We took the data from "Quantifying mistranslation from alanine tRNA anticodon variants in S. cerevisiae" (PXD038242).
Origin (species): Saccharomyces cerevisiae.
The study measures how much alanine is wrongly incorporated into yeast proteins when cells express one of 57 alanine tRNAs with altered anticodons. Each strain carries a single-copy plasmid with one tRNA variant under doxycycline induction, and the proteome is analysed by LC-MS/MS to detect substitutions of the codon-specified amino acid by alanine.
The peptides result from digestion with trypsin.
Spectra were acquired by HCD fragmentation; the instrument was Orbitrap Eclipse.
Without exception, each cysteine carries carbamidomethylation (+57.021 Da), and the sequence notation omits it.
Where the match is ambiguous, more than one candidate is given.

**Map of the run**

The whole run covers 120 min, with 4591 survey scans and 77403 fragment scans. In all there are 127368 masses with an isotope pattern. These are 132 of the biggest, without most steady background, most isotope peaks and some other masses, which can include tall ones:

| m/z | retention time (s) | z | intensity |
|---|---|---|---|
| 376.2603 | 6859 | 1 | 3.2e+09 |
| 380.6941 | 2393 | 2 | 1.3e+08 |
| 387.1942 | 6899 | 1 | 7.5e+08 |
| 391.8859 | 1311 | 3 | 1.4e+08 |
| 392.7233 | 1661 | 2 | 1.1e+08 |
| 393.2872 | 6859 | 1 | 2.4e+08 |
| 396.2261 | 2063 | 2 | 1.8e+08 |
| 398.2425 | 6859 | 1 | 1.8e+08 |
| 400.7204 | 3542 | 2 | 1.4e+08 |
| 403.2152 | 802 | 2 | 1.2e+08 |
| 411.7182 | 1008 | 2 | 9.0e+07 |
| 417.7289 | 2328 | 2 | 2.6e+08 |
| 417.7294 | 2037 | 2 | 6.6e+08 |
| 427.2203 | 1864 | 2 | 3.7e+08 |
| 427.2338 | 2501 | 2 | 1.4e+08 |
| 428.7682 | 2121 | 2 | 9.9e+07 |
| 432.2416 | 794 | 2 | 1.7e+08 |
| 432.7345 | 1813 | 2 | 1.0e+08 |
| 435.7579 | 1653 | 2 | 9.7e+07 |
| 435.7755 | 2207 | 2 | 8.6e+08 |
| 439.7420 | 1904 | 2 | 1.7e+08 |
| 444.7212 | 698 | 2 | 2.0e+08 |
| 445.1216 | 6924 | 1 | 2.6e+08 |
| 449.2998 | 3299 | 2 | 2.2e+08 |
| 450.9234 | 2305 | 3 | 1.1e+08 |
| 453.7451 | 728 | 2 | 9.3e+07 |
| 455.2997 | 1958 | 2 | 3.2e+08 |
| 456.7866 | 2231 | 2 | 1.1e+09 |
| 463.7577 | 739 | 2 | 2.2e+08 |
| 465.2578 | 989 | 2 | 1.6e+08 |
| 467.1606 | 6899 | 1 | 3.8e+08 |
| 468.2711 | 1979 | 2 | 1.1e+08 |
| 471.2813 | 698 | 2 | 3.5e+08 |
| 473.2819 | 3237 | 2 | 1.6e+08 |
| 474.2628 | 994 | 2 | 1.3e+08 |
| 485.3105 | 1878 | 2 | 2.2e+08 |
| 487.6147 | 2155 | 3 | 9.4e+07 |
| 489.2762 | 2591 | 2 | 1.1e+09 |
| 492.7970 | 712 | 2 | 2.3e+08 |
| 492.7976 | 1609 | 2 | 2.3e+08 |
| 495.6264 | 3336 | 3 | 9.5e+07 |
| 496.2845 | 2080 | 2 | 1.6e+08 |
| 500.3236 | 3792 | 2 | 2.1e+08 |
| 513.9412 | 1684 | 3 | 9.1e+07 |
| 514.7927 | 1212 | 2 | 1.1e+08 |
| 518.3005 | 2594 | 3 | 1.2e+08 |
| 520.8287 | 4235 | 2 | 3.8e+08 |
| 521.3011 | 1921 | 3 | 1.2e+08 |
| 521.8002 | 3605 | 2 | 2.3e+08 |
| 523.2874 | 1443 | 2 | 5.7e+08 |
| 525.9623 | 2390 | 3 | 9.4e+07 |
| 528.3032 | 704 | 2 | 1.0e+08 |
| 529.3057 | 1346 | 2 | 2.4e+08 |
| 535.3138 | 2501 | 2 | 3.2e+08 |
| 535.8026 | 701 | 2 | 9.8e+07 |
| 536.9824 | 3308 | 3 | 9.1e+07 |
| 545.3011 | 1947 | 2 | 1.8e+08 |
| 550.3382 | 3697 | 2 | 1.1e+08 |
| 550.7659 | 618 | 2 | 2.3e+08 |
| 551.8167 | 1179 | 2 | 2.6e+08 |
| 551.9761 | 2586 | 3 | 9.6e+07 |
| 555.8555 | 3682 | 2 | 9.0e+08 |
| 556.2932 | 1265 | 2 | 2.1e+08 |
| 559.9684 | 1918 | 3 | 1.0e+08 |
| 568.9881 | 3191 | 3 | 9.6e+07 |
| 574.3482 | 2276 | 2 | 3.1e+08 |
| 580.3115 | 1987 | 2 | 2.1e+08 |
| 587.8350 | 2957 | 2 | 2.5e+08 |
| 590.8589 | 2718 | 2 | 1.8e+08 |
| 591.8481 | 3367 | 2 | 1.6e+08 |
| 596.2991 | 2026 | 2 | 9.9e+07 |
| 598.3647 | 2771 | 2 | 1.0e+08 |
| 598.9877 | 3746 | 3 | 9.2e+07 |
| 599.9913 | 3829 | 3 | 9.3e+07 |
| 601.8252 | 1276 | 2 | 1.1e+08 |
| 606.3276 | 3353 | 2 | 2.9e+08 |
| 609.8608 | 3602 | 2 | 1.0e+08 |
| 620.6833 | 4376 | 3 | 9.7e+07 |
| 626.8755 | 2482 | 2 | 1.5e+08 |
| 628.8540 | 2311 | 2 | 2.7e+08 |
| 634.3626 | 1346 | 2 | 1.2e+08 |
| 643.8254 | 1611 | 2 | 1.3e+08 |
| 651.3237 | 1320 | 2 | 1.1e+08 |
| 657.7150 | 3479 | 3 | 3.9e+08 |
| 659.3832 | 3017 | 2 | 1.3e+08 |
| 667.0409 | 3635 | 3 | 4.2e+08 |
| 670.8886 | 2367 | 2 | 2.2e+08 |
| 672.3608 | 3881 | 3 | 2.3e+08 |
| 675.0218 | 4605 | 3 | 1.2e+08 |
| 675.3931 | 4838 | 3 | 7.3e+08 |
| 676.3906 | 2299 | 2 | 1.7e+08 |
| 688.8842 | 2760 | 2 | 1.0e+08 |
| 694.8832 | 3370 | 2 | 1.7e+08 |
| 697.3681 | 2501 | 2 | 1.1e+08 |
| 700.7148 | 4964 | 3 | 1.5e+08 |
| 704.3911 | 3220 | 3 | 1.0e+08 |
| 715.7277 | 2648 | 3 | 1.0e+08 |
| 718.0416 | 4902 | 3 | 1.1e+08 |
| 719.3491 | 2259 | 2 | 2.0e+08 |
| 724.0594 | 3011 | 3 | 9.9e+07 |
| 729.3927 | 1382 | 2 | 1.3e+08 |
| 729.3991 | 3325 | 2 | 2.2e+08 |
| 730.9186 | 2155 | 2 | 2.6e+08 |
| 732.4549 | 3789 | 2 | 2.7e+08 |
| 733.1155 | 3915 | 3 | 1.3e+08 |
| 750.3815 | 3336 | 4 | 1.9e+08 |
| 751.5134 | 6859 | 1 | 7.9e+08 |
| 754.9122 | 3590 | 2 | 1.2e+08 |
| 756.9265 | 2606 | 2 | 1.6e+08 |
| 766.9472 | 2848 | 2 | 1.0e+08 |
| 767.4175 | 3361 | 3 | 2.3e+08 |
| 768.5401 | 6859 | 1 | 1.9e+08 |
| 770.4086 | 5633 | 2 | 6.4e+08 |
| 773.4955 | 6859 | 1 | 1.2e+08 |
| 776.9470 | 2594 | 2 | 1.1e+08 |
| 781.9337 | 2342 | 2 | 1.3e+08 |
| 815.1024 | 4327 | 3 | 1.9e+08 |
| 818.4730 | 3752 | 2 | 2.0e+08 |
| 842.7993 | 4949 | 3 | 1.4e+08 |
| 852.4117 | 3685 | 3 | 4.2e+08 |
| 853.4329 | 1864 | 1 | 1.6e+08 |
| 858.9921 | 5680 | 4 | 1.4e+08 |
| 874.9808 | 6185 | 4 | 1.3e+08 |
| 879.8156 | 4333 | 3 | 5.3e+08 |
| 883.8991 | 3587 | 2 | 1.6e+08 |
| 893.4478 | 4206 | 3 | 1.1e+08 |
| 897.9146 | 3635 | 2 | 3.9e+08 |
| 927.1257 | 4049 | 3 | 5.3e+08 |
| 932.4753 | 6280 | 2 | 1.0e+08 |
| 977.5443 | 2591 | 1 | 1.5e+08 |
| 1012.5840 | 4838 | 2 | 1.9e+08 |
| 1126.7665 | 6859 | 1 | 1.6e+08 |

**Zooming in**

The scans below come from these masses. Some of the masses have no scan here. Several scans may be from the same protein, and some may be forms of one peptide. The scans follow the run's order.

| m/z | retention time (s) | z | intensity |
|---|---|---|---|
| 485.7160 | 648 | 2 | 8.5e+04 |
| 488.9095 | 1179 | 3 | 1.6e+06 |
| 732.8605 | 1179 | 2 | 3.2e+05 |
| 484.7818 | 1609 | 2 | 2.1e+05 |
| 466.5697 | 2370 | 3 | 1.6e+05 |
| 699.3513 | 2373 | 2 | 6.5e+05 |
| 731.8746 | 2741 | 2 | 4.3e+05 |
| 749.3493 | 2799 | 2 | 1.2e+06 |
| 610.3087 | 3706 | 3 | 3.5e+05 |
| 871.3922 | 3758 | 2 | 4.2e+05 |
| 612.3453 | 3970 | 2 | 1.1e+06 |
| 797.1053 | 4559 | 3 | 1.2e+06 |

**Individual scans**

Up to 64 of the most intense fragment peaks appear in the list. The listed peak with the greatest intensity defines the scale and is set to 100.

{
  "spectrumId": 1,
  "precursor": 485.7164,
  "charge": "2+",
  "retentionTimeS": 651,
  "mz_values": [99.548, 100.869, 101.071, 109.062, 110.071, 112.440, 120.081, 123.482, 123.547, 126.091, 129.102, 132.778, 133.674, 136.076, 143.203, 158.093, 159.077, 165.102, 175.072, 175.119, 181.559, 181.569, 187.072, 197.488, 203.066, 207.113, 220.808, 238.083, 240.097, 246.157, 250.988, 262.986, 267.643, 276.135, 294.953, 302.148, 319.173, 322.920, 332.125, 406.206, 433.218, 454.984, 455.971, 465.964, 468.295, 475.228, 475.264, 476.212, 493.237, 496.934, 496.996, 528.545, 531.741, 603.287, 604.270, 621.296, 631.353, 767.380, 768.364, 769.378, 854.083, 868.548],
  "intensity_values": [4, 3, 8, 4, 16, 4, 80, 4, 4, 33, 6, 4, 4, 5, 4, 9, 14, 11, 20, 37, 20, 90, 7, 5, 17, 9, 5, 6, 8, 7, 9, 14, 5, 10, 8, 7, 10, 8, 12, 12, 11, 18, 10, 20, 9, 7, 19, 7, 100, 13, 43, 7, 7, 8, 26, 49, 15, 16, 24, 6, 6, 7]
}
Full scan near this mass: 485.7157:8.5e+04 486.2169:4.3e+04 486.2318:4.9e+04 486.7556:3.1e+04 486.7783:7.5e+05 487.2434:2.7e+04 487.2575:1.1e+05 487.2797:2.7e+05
Peak annotations:
175.12	y1+
319.17	y3+
406.21	y4+
493.24	y5+
621.30	y6+
768.36	y7+
203.07	b2+
158.09	y1-NH3+
302.15	y3-NH3+
475.23	y5-H2O+
476.21	y5-NH3+
603.29	y6-H2O+
604.27	y6-NH3+
332.13	b3-H2O+
175.07	a2+
276.14	FQ internal
101.07	Q immonium
120.08	F immonium
Best candidate: DSFQSSGSR (99%)
Source protein: Protein GTS1 (GTS1, P40956)

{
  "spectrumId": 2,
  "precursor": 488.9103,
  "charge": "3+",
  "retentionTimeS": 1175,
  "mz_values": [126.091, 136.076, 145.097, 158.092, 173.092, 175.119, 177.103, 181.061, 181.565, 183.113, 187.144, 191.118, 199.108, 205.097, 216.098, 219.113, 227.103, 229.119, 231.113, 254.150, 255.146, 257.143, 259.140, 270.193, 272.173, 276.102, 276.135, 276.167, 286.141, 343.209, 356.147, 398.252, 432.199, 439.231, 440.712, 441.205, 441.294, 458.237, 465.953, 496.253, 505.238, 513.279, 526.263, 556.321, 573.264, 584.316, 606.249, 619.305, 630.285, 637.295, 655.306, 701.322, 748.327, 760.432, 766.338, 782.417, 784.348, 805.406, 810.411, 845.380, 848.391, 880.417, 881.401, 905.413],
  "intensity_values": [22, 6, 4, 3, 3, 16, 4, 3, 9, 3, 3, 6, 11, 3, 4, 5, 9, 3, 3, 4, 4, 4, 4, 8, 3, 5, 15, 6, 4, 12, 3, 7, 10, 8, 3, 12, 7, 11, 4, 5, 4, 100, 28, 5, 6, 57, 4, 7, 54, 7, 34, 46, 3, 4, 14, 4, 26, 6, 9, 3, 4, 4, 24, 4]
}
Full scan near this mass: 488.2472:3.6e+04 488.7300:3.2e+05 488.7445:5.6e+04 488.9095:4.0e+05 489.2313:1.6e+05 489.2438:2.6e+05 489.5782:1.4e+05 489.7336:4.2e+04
Peak annotations:
175.12	y1+
276.17	y2+
439.23	y3+
526.26	y4+
655.31	y5+
784.35	y6+
881.40	y7+
441.21	y7++
270.19	b2+
398.25	b3+
513.28	b4+
257.14	b4++
584.32	b5+
810.41	b7+
158.09	y1-NH3+
259.14	y2-NH3+
637.30	y5-H2O+
766.34	y6-H2O+
432.20	y7-H2O++
191.12	b3-NH3++
496.25	b4-NH3+
505.24	b9-NH3++
556.32	a5+
782.42	a7+
199.11	PE-CO internal
227.10	PE internal
356.15	PEE internal
136.08	Y immonium
Best candidate: RLQDAPEESYTR (99%)
Source protein: Histidine biosynthesis trifunctional protein (HIS4, P00815)

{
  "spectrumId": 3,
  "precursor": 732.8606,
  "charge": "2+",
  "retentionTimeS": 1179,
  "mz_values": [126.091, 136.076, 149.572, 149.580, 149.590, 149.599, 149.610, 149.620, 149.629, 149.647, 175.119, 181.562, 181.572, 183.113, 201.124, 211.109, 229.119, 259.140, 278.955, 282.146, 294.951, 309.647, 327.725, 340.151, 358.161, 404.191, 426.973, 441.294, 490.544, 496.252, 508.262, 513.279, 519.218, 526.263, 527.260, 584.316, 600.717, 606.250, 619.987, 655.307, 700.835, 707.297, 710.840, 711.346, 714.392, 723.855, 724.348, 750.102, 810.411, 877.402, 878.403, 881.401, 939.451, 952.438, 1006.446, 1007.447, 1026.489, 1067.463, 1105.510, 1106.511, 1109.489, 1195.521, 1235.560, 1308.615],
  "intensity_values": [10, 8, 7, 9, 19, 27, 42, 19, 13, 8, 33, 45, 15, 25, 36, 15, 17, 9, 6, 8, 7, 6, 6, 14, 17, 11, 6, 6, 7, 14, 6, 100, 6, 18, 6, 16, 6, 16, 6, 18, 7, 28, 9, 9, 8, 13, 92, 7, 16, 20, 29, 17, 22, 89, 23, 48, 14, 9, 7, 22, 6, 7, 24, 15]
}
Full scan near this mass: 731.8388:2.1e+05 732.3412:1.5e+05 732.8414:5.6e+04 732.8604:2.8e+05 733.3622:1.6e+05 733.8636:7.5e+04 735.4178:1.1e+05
Same neutral mass as scan 2, in a different charge state and at about the same time. The peaks in common include that scan's b4+, b5+, b7+, y1+, y4+, y5+ and y7+.
Peak annotations:
175.12	y1+
526.26	y4+
655.31	y5+
881.40	y7+
952.44	y8+
1067.46	y9+
1195.52	y10+
1308.62	y11+
513.28	b4+
584.32	b5+
810.41	b7+
939.45	b8+
1026.49	b9+
259.14	y2-NH3+
496.25	b4-NH3+
723.86	precursor-H2O++
724.35	precursor-NH3++
136.08	Y immonium
Best candidate: RLQDAPEESYTR (99%)
Source protein: Histidine biosynthesis trifunctional protein (HIS4, P00815)

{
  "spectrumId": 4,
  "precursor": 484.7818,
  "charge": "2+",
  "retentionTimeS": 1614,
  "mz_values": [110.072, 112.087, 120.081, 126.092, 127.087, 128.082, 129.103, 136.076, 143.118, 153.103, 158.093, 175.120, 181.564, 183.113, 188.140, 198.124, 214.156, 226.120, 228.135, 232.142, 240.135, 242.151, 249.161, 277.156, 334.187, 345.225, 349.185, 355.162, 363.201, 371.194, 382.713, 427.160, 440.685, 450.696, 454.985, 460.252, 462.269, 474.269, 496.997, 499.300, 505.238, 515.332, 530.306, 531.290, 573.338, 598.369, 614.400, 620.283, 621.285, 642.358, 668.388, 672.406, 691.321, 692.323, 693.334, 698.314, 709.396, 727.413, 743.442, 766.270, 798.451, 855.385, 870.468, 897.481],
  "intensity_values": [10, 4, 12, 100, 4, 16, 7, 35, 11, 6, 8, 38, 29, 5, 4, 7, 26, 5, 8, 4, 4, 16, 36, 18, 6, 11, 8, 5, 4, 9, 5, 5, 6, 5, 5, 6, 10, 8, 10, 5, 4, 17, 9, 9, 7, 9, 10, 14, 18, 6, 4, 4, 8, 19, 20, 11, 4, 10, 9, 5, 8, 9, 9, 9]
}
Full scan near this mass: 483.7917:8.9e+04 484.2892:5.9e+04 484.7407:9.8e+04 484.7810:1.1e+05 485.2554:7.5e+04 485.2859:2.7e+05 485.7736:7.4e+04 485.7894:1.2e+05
Peak annotations: no assignments
Best candidate: not identified

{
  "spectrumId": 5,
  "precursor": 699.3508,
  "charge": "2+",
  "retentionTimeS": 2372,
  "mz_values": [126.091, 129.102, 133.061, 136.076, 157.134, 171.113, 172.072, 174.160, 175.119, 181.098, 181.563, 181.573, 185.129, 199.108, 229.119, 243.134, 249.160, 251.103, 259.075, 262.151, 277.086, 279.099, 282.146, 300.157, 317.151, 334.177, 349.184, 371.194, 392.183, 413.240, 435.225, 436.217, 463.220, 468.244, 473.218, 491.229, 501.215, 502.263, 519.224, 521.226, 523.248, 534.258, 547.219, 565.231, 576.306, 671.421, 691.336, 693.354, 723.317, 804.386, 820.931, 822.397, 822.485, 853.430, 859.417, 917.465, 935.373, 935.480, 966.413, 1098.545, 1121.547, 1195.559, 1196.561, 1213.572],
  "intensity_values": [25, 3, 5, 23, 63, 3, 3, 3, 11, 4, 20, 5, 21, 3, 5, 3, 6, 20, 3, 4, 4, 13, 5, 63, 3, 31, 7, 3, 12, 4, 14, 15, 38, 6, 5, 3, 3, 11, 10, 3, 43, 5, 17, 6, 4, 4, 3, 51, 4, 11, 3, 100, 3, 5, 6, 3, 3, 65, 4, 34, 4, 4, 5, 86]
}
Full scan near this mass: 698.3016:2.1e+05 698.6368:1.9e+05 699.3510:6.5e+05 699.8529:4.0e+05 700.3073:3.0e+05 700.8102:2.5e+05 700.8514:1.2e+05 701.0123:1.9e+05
Peak annotations:
175.12	y1+
262.15	y2+
349.18	y3+
436.22	y4+
523.25	y5+
693.35	y6+
822.40	y7+
935.48	y8+
468.24	y8++
1098.55	y9+
1213.57	y10+
185.13	b2+
300.16	b3+
463.22	b4+
576.31	b5+
804.39	y7-H2O+
917.47	y8-H2O+
1195.56	y10-H2O+
282.15	b3-H2O+
157.13	a2+
435.23	a4+
229.12	ID internal
243.13	LE internal
251.10	DY-CO internal
279.10	DY internal
392.18	IDY internal
413.24	LEK[Acetyl] internal
521.23	DYLE internal
126.09	K(ac)-NH3 immonium
136.08	Y immonium
1196.56	y10-H2O+ 13C
Best candidate: AIDYLEK[Acetyl]SSSSR (99%)
Source protein: Protein GTS1 (GTS1, P40956)

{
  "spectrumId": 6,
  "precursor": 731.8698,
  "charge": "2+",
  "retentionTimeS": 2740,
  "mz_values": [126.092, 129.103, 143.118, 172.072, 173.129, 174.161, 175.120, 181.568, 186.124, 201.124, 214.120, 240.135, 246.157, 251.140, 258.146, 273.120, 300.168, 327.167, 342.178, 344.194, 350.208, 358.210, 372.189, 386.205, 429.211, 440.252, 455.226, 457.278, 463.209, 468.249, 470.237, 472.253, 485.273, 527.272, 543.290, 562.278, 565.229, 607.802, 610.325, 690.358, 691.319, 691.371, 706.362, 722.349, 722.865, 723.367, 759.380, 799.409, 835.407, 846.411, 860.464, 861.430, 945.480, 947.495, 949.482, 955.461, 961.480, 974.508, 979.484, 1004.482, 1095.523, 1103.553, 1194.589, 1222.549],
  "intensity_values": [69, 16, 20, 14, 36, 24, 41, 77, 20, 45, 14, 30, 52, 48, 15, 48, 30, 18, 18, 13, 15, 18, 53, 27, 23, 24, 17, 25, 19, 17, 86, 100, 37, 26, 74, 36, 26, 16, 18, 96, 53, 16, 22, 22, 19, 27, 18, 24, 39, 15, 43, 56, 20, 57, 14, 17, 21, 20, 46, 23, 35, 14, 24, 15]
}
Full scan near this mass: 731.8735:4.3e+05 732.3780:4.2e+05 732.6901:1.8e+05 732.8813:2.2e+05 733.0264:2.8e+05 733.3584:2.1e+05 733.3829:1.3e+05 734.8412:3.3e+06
Peak annotations: no assignments
Best candidate: unknown

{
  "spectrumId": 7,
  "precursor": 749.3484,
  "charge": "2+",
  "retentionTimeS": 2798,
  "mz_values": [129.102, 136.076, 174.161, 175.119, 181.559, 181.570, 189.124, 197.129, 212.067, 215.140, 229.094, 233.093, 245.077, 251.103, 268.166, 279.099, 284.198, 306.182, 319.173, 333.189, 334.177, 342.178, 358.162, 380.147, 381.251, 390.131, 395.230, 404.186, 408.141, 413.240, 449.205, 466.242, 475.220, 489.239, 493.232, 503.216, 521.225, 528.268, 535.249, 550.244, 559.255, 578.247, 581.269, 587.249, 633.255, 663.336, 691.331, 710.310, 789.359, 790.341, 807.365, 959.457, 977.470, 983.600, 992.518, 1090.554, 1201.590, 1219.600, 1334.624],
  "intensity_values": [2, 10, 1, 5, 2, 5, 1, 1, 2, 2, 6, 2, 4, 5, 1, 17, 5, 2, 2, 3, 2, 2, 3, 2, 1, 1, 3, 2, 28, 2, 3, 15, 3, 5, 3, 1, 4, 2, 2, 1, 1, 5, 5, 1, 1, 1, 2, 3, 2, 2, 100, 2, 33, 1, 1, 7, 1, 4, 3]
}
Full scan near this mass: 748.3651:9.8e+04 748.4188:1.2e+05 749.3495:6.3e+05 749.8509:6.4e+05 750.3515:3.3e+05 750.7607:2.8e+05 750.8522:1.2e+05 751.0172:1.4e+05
Peak annotations:
175.12	y1+
319.17	y3+
466.24	y4+
581.27	y5+
710.31	y6+
807.37	y7+
404.19	y7++
977.47	y8+
489.24	y8++
1090.55	y9+
1219.60	y10+
1334.62	y11+
279.10	b2+
408.14	b3+
521.23	b4+
691.33	b5+
789.36	y7-H2O+
790.34	y7-NH3+
959.46	y8-H2O+
1201.59	y10-H2O+
390.13	b3-H2O+
503.22	b4-H2O+
251.10	a2+
380.15	a3+
493.23	a4+
663.34	a5+
245.08	DE internal
268.17	K[Acetyl]P internal
284.20	IK[Acetyl] internal
358.16	DEI internal
381.25	IK[Acetyl]P internal
395.23	EIK[Acetyl]-H2O internal
413.24	EIK[Acetyl] internal
528.27	DEIK[Acetyl] internal
633.26	PEDFGS internal
136.08	Y immonium
Best candidate: YDEIK[Acetyl]PEDFGSR (99%)
Source protein: Protein GTS1 (GTS1, P40956)

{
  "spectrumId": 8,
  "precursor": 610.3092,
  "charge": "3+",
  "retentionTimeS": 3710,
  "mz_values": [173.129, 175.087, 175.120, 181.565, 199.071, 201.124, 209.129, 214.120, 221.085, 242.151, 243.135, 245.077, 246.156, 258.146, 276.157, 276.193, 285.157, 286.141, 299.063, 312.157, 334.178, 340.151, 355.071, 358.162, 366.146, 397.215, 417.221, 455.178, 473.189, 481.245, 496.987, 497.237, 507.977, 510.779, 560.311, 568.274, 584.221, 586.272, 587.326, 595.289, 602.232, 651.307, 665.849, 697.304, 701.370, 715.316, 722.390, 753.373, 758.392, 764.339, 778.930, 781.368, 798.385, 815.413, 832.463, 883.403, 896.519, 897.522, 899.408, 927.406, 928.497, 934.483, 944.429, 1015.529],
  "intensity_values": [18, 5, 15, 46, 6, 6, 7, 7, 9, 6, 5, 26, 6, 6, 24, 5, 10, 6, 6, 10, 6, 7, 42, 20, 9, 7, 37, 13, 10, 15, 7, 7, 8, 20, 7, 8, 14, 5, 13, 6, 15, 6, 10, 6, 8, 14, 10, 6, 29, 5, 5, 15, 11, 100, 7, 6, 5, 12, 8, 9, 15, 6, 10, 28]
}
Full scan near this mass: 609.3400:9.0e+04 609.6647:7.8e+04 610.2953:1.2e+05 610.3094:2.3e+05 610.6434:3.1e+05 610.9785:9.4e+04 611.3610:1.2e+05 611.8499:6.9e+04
Peak annotations:
175.12	y1+
246.16	y2+
417.22	y4+
587.33	y5+
701.37	y6+
758.39	y7+
815.41	y8+
928.50	y9+
1015.53	y10+
245.08	b2+
358.16	b3+
473.19	b4+
602.23	b5+
715.32	b6+
798.39	y8-NH3+
340.15	b3-H2O+
455.18	b4-H2O+
584.22	b5-H2O+
697.30	b6-H2O+
883.40	b8-H2O+
173.13	SL-CO internal
201.12	SL internal
243.14	EL internal
258.15	SLG internal
285.16	NK[Acetyl] internal
Best candidate: EDIDELVSLGGNK[Acetyl]GNAR (99%)
Source protein: Protein GTS1 (GTS1, P40956)

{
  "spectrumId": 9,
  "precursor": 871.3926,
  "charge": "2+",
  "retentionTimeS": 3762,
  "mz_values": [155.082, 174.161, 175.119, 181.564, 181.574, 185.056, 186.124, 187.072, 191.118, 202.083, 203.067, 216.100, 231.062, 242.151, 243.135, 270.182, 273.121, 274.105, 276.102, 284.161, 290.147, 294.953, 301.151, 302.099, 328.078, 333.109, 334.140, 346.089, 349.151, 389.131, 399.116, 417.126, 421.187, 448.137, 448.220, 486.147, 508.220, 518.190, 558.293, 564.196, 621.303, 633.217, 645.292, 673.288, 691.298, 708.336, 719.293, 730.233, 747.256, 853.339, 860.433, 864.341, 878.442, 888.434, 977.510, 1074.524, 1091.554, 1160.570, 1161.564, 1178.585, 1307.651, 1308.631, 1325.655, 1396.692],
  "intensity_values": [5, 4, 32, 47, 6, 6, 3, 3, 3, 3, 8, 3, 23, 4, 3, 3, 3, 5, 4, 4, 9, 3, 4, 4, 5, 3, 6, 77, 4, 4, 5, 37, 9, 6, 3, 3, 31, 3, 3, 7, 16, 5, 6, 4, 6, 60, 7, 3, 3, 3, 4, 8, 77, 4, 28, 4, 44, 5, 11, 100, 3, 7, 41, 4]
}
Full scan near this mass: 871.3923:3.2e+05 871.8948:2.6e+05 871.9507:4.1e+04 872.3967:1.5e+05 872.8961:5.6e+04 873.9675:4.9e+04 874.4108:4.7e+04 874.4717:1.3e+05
Peak annotations:
175.12	y1+
290.15	y2+
421.19	y3+
508.22	y4+
621.30	y5+
708.34	y6+
878.44	y7+
977.51	y8+
1091.55	y9+
1178.59	y10+
1325.66	y11+
1396.69	y12+
231.06	b2+
346.09	b3+
417.13	b4+
564.20	b5+
864.34	b8+
273.12	y2-NH3+
860.43	y7-H2O+
1074.52	y9-NH3+
1160.57	y10-H2O+
1161.56	y10-NH3+
1307.65	y11-H2O+
1308.63	y11-NH3+
328.08	b3-H2O+
399.12	b4-H2O+
633.22	b6-H2O+
747.26	b7-H2O+
203.07	a2+
389.13	a4+
187.07	DA internal
202.08	SN internal
270.18	VK[Acetyl] internal
301.15	SNV internal
302.10	DDA internal
334.14	DAF internal
349.15	FSN internal
448.22	FSNV internal
Best candidate: DDDAFSNVK[Acetyl]SLSMDR (99%)
Source protein: Protein GTS1 (GTS1, P40956)

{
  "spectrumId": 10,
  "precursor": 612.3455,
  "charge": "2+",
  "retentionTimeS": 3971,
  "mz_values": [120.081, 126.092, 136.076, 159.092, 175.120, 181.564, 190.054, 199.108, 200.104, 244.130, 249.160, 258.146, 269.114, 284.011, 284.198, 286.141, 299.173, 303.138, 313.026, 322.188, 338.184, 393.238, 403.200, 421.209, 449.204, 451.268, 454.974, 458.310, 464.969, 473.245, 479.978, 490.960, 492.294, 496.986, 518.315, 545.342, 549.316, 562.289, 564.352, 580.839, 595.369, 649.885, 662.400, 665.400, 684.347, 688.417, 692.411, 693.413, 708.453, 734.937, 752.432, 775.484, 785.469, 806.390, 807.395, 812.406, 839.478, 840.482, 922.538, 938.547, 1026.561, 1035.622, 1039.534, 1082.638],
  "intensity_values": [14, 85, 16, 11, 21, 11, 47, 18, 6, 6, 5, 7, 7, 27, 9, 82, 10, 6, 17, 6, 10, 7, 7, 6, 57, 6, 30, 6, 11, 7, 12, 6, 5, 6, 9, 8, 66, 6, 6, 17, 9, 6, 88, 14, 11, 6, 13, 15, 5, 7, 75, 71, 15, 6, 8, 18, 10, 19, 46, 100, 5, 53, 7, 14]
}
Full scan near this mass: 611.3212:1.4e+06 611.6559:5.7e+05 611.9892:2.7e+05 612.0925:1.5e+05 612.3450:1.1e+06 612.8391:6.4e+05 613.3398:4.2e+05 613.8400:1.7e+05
Peak annotations:
175.12	y1+
322.19	y2+
492.29	y3+
549.32	y4+
662.40	y5+
775.48	y6+
938.55	y7+
286.14	b2+
449.20	b3+
562.29	b4+
269.11	b2-NH3+
258.15	a2+
421.21	a3+
284.20	ILG internal
120.08	F immonium
126.09	K(ac)-NH3 immonium
136.08	Y immonium
Best candidate: DK[Acetyl]YILGK[Acetyl]FR (90%)
Source protein: Protein GTS1 (GTS1, P40956)

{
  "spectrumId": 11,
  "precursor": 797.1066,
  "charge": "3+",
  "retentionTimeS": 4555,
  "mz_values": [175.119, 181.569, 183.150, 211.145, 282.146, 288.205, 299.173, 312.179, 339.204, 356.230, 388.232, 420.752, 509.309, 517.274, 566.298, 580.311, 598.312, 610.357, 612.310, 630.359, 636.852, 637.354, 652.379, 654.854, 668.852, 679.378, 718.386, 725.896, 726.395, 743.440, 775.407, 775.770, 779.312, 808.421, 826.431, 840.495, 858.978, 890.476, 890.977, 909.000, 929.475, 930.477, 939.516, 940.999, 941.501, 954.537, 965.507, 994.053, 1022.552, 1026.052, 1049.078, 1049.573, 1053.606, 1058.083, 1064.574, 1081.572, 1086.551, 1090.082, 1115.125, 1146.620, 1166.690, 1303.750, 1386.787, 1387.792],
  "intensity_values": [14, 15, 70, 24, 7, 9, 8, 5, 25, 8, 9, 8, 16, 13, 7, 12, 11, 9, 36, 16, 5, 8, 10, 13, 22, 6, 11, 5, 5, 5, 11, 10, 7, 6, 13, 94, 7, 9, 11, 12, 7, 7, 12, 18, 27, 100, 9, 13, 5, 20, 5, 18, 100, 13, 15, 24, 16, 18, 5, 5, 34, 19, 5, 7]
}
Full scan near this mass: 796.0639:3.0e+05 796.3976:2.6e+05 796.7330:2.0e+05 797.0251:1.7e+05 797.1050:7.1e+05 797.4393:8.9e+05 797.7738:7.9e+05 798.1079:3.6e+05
Peak annotations:
175.12	y1+
388.23	y3+
517.27	y4+
630.36	y5+
743.44	y6+
840.50	y7+
420.75	y7++
954.54	y8+
1053.61	y9+
1166.69	y10+
1303.75	y11+
652.38	y11++
725.90	y12++
890.48	y15++
941.00	y16++
1026.05	y17++
1090.08	y18++
1146.62	y19++
211.15	b2+
339.20	b3+
509.31	b4+
610.36	b5+
826.43	b7+
939.52	b8+
1086.55	b9+
612.31	b10++
668.85	b11++
718.39	b12++
775.41	b13++
1386.79	y12-CH4SO+
909.00	y16-CH4SO++
994.05	y17-CH4SO++
1058.08	y18-CH4SO++
1081.57	y18-NH3++
679.38	b6-H2O+
808.42	b7-H2O+
1022.55	b9-CH4SO+
183.15	a2+
775.77	precursor-CH4SO+++
299.17	QK[Acetyl] internal
726.40	y12++ 13C
890.98	y15++ 13C
941.50	y16++ 13C
1387.79	y12-CH4SO+ 13C
Best candidate: PIQK[Acetyl]TSEIM[Oxidation]HLVNPIIENVR (99%)
Source protein: Histidine biosynthesis trifunctional protein (HIS4, P00815)

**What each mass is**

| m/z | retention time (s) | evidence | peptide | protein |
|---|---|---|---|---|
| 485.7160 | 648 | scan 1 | DSFQSSGSR | GTS1 |
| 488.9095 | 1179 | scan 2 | RLQDAPEESYTR | HIS4 |
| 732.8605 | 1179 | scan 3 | RLQDAPEESYTR | HIS4 |
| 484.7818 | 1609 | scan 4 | unknown | - |
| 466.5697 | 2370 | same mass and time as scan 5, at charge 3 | AIDYLEK[Acetyl]SSSSR | GTS1 |
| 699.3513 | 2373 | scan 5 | AIDYLEK[Acetyl]SSSSR | GTS1 |
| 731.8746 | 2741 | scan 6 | unknown | - |
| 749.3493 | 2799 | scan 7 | YDEIK[Acetyl]PEDFGSR | GTS1 |
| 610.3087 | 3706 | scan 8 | EDIDELVSLGGNK[Acetyl]GNAR | GTS1 |
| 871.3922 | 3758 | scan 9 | DDDAFSNVK[Acetyl]SLSMDR | GTS1 |
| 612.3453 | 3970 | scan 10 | DK[Acetyl]YILGK[Acetyl]FR | GTS1 |
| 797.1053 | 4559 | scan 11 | PIQK[Acetyl]TSEIM[Oxidation]HLVNPIIENVR | HIS4 |

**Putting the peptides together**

- Scans 1, 5, 7, 8, 9 and 10: 6 peptides of Protein GTS1 (GTS1, P40956). These scans cover residues 65-79, 83-99, 125-145, 186-194 and 227-238 of its 396 residues.
- Scans 2, 3 and 11: 2 peptides of Histidine biosynthesis trifunctional protein (HIS4, P00815). These scans cover residues 255-266 and 377-396 of its 799 residues.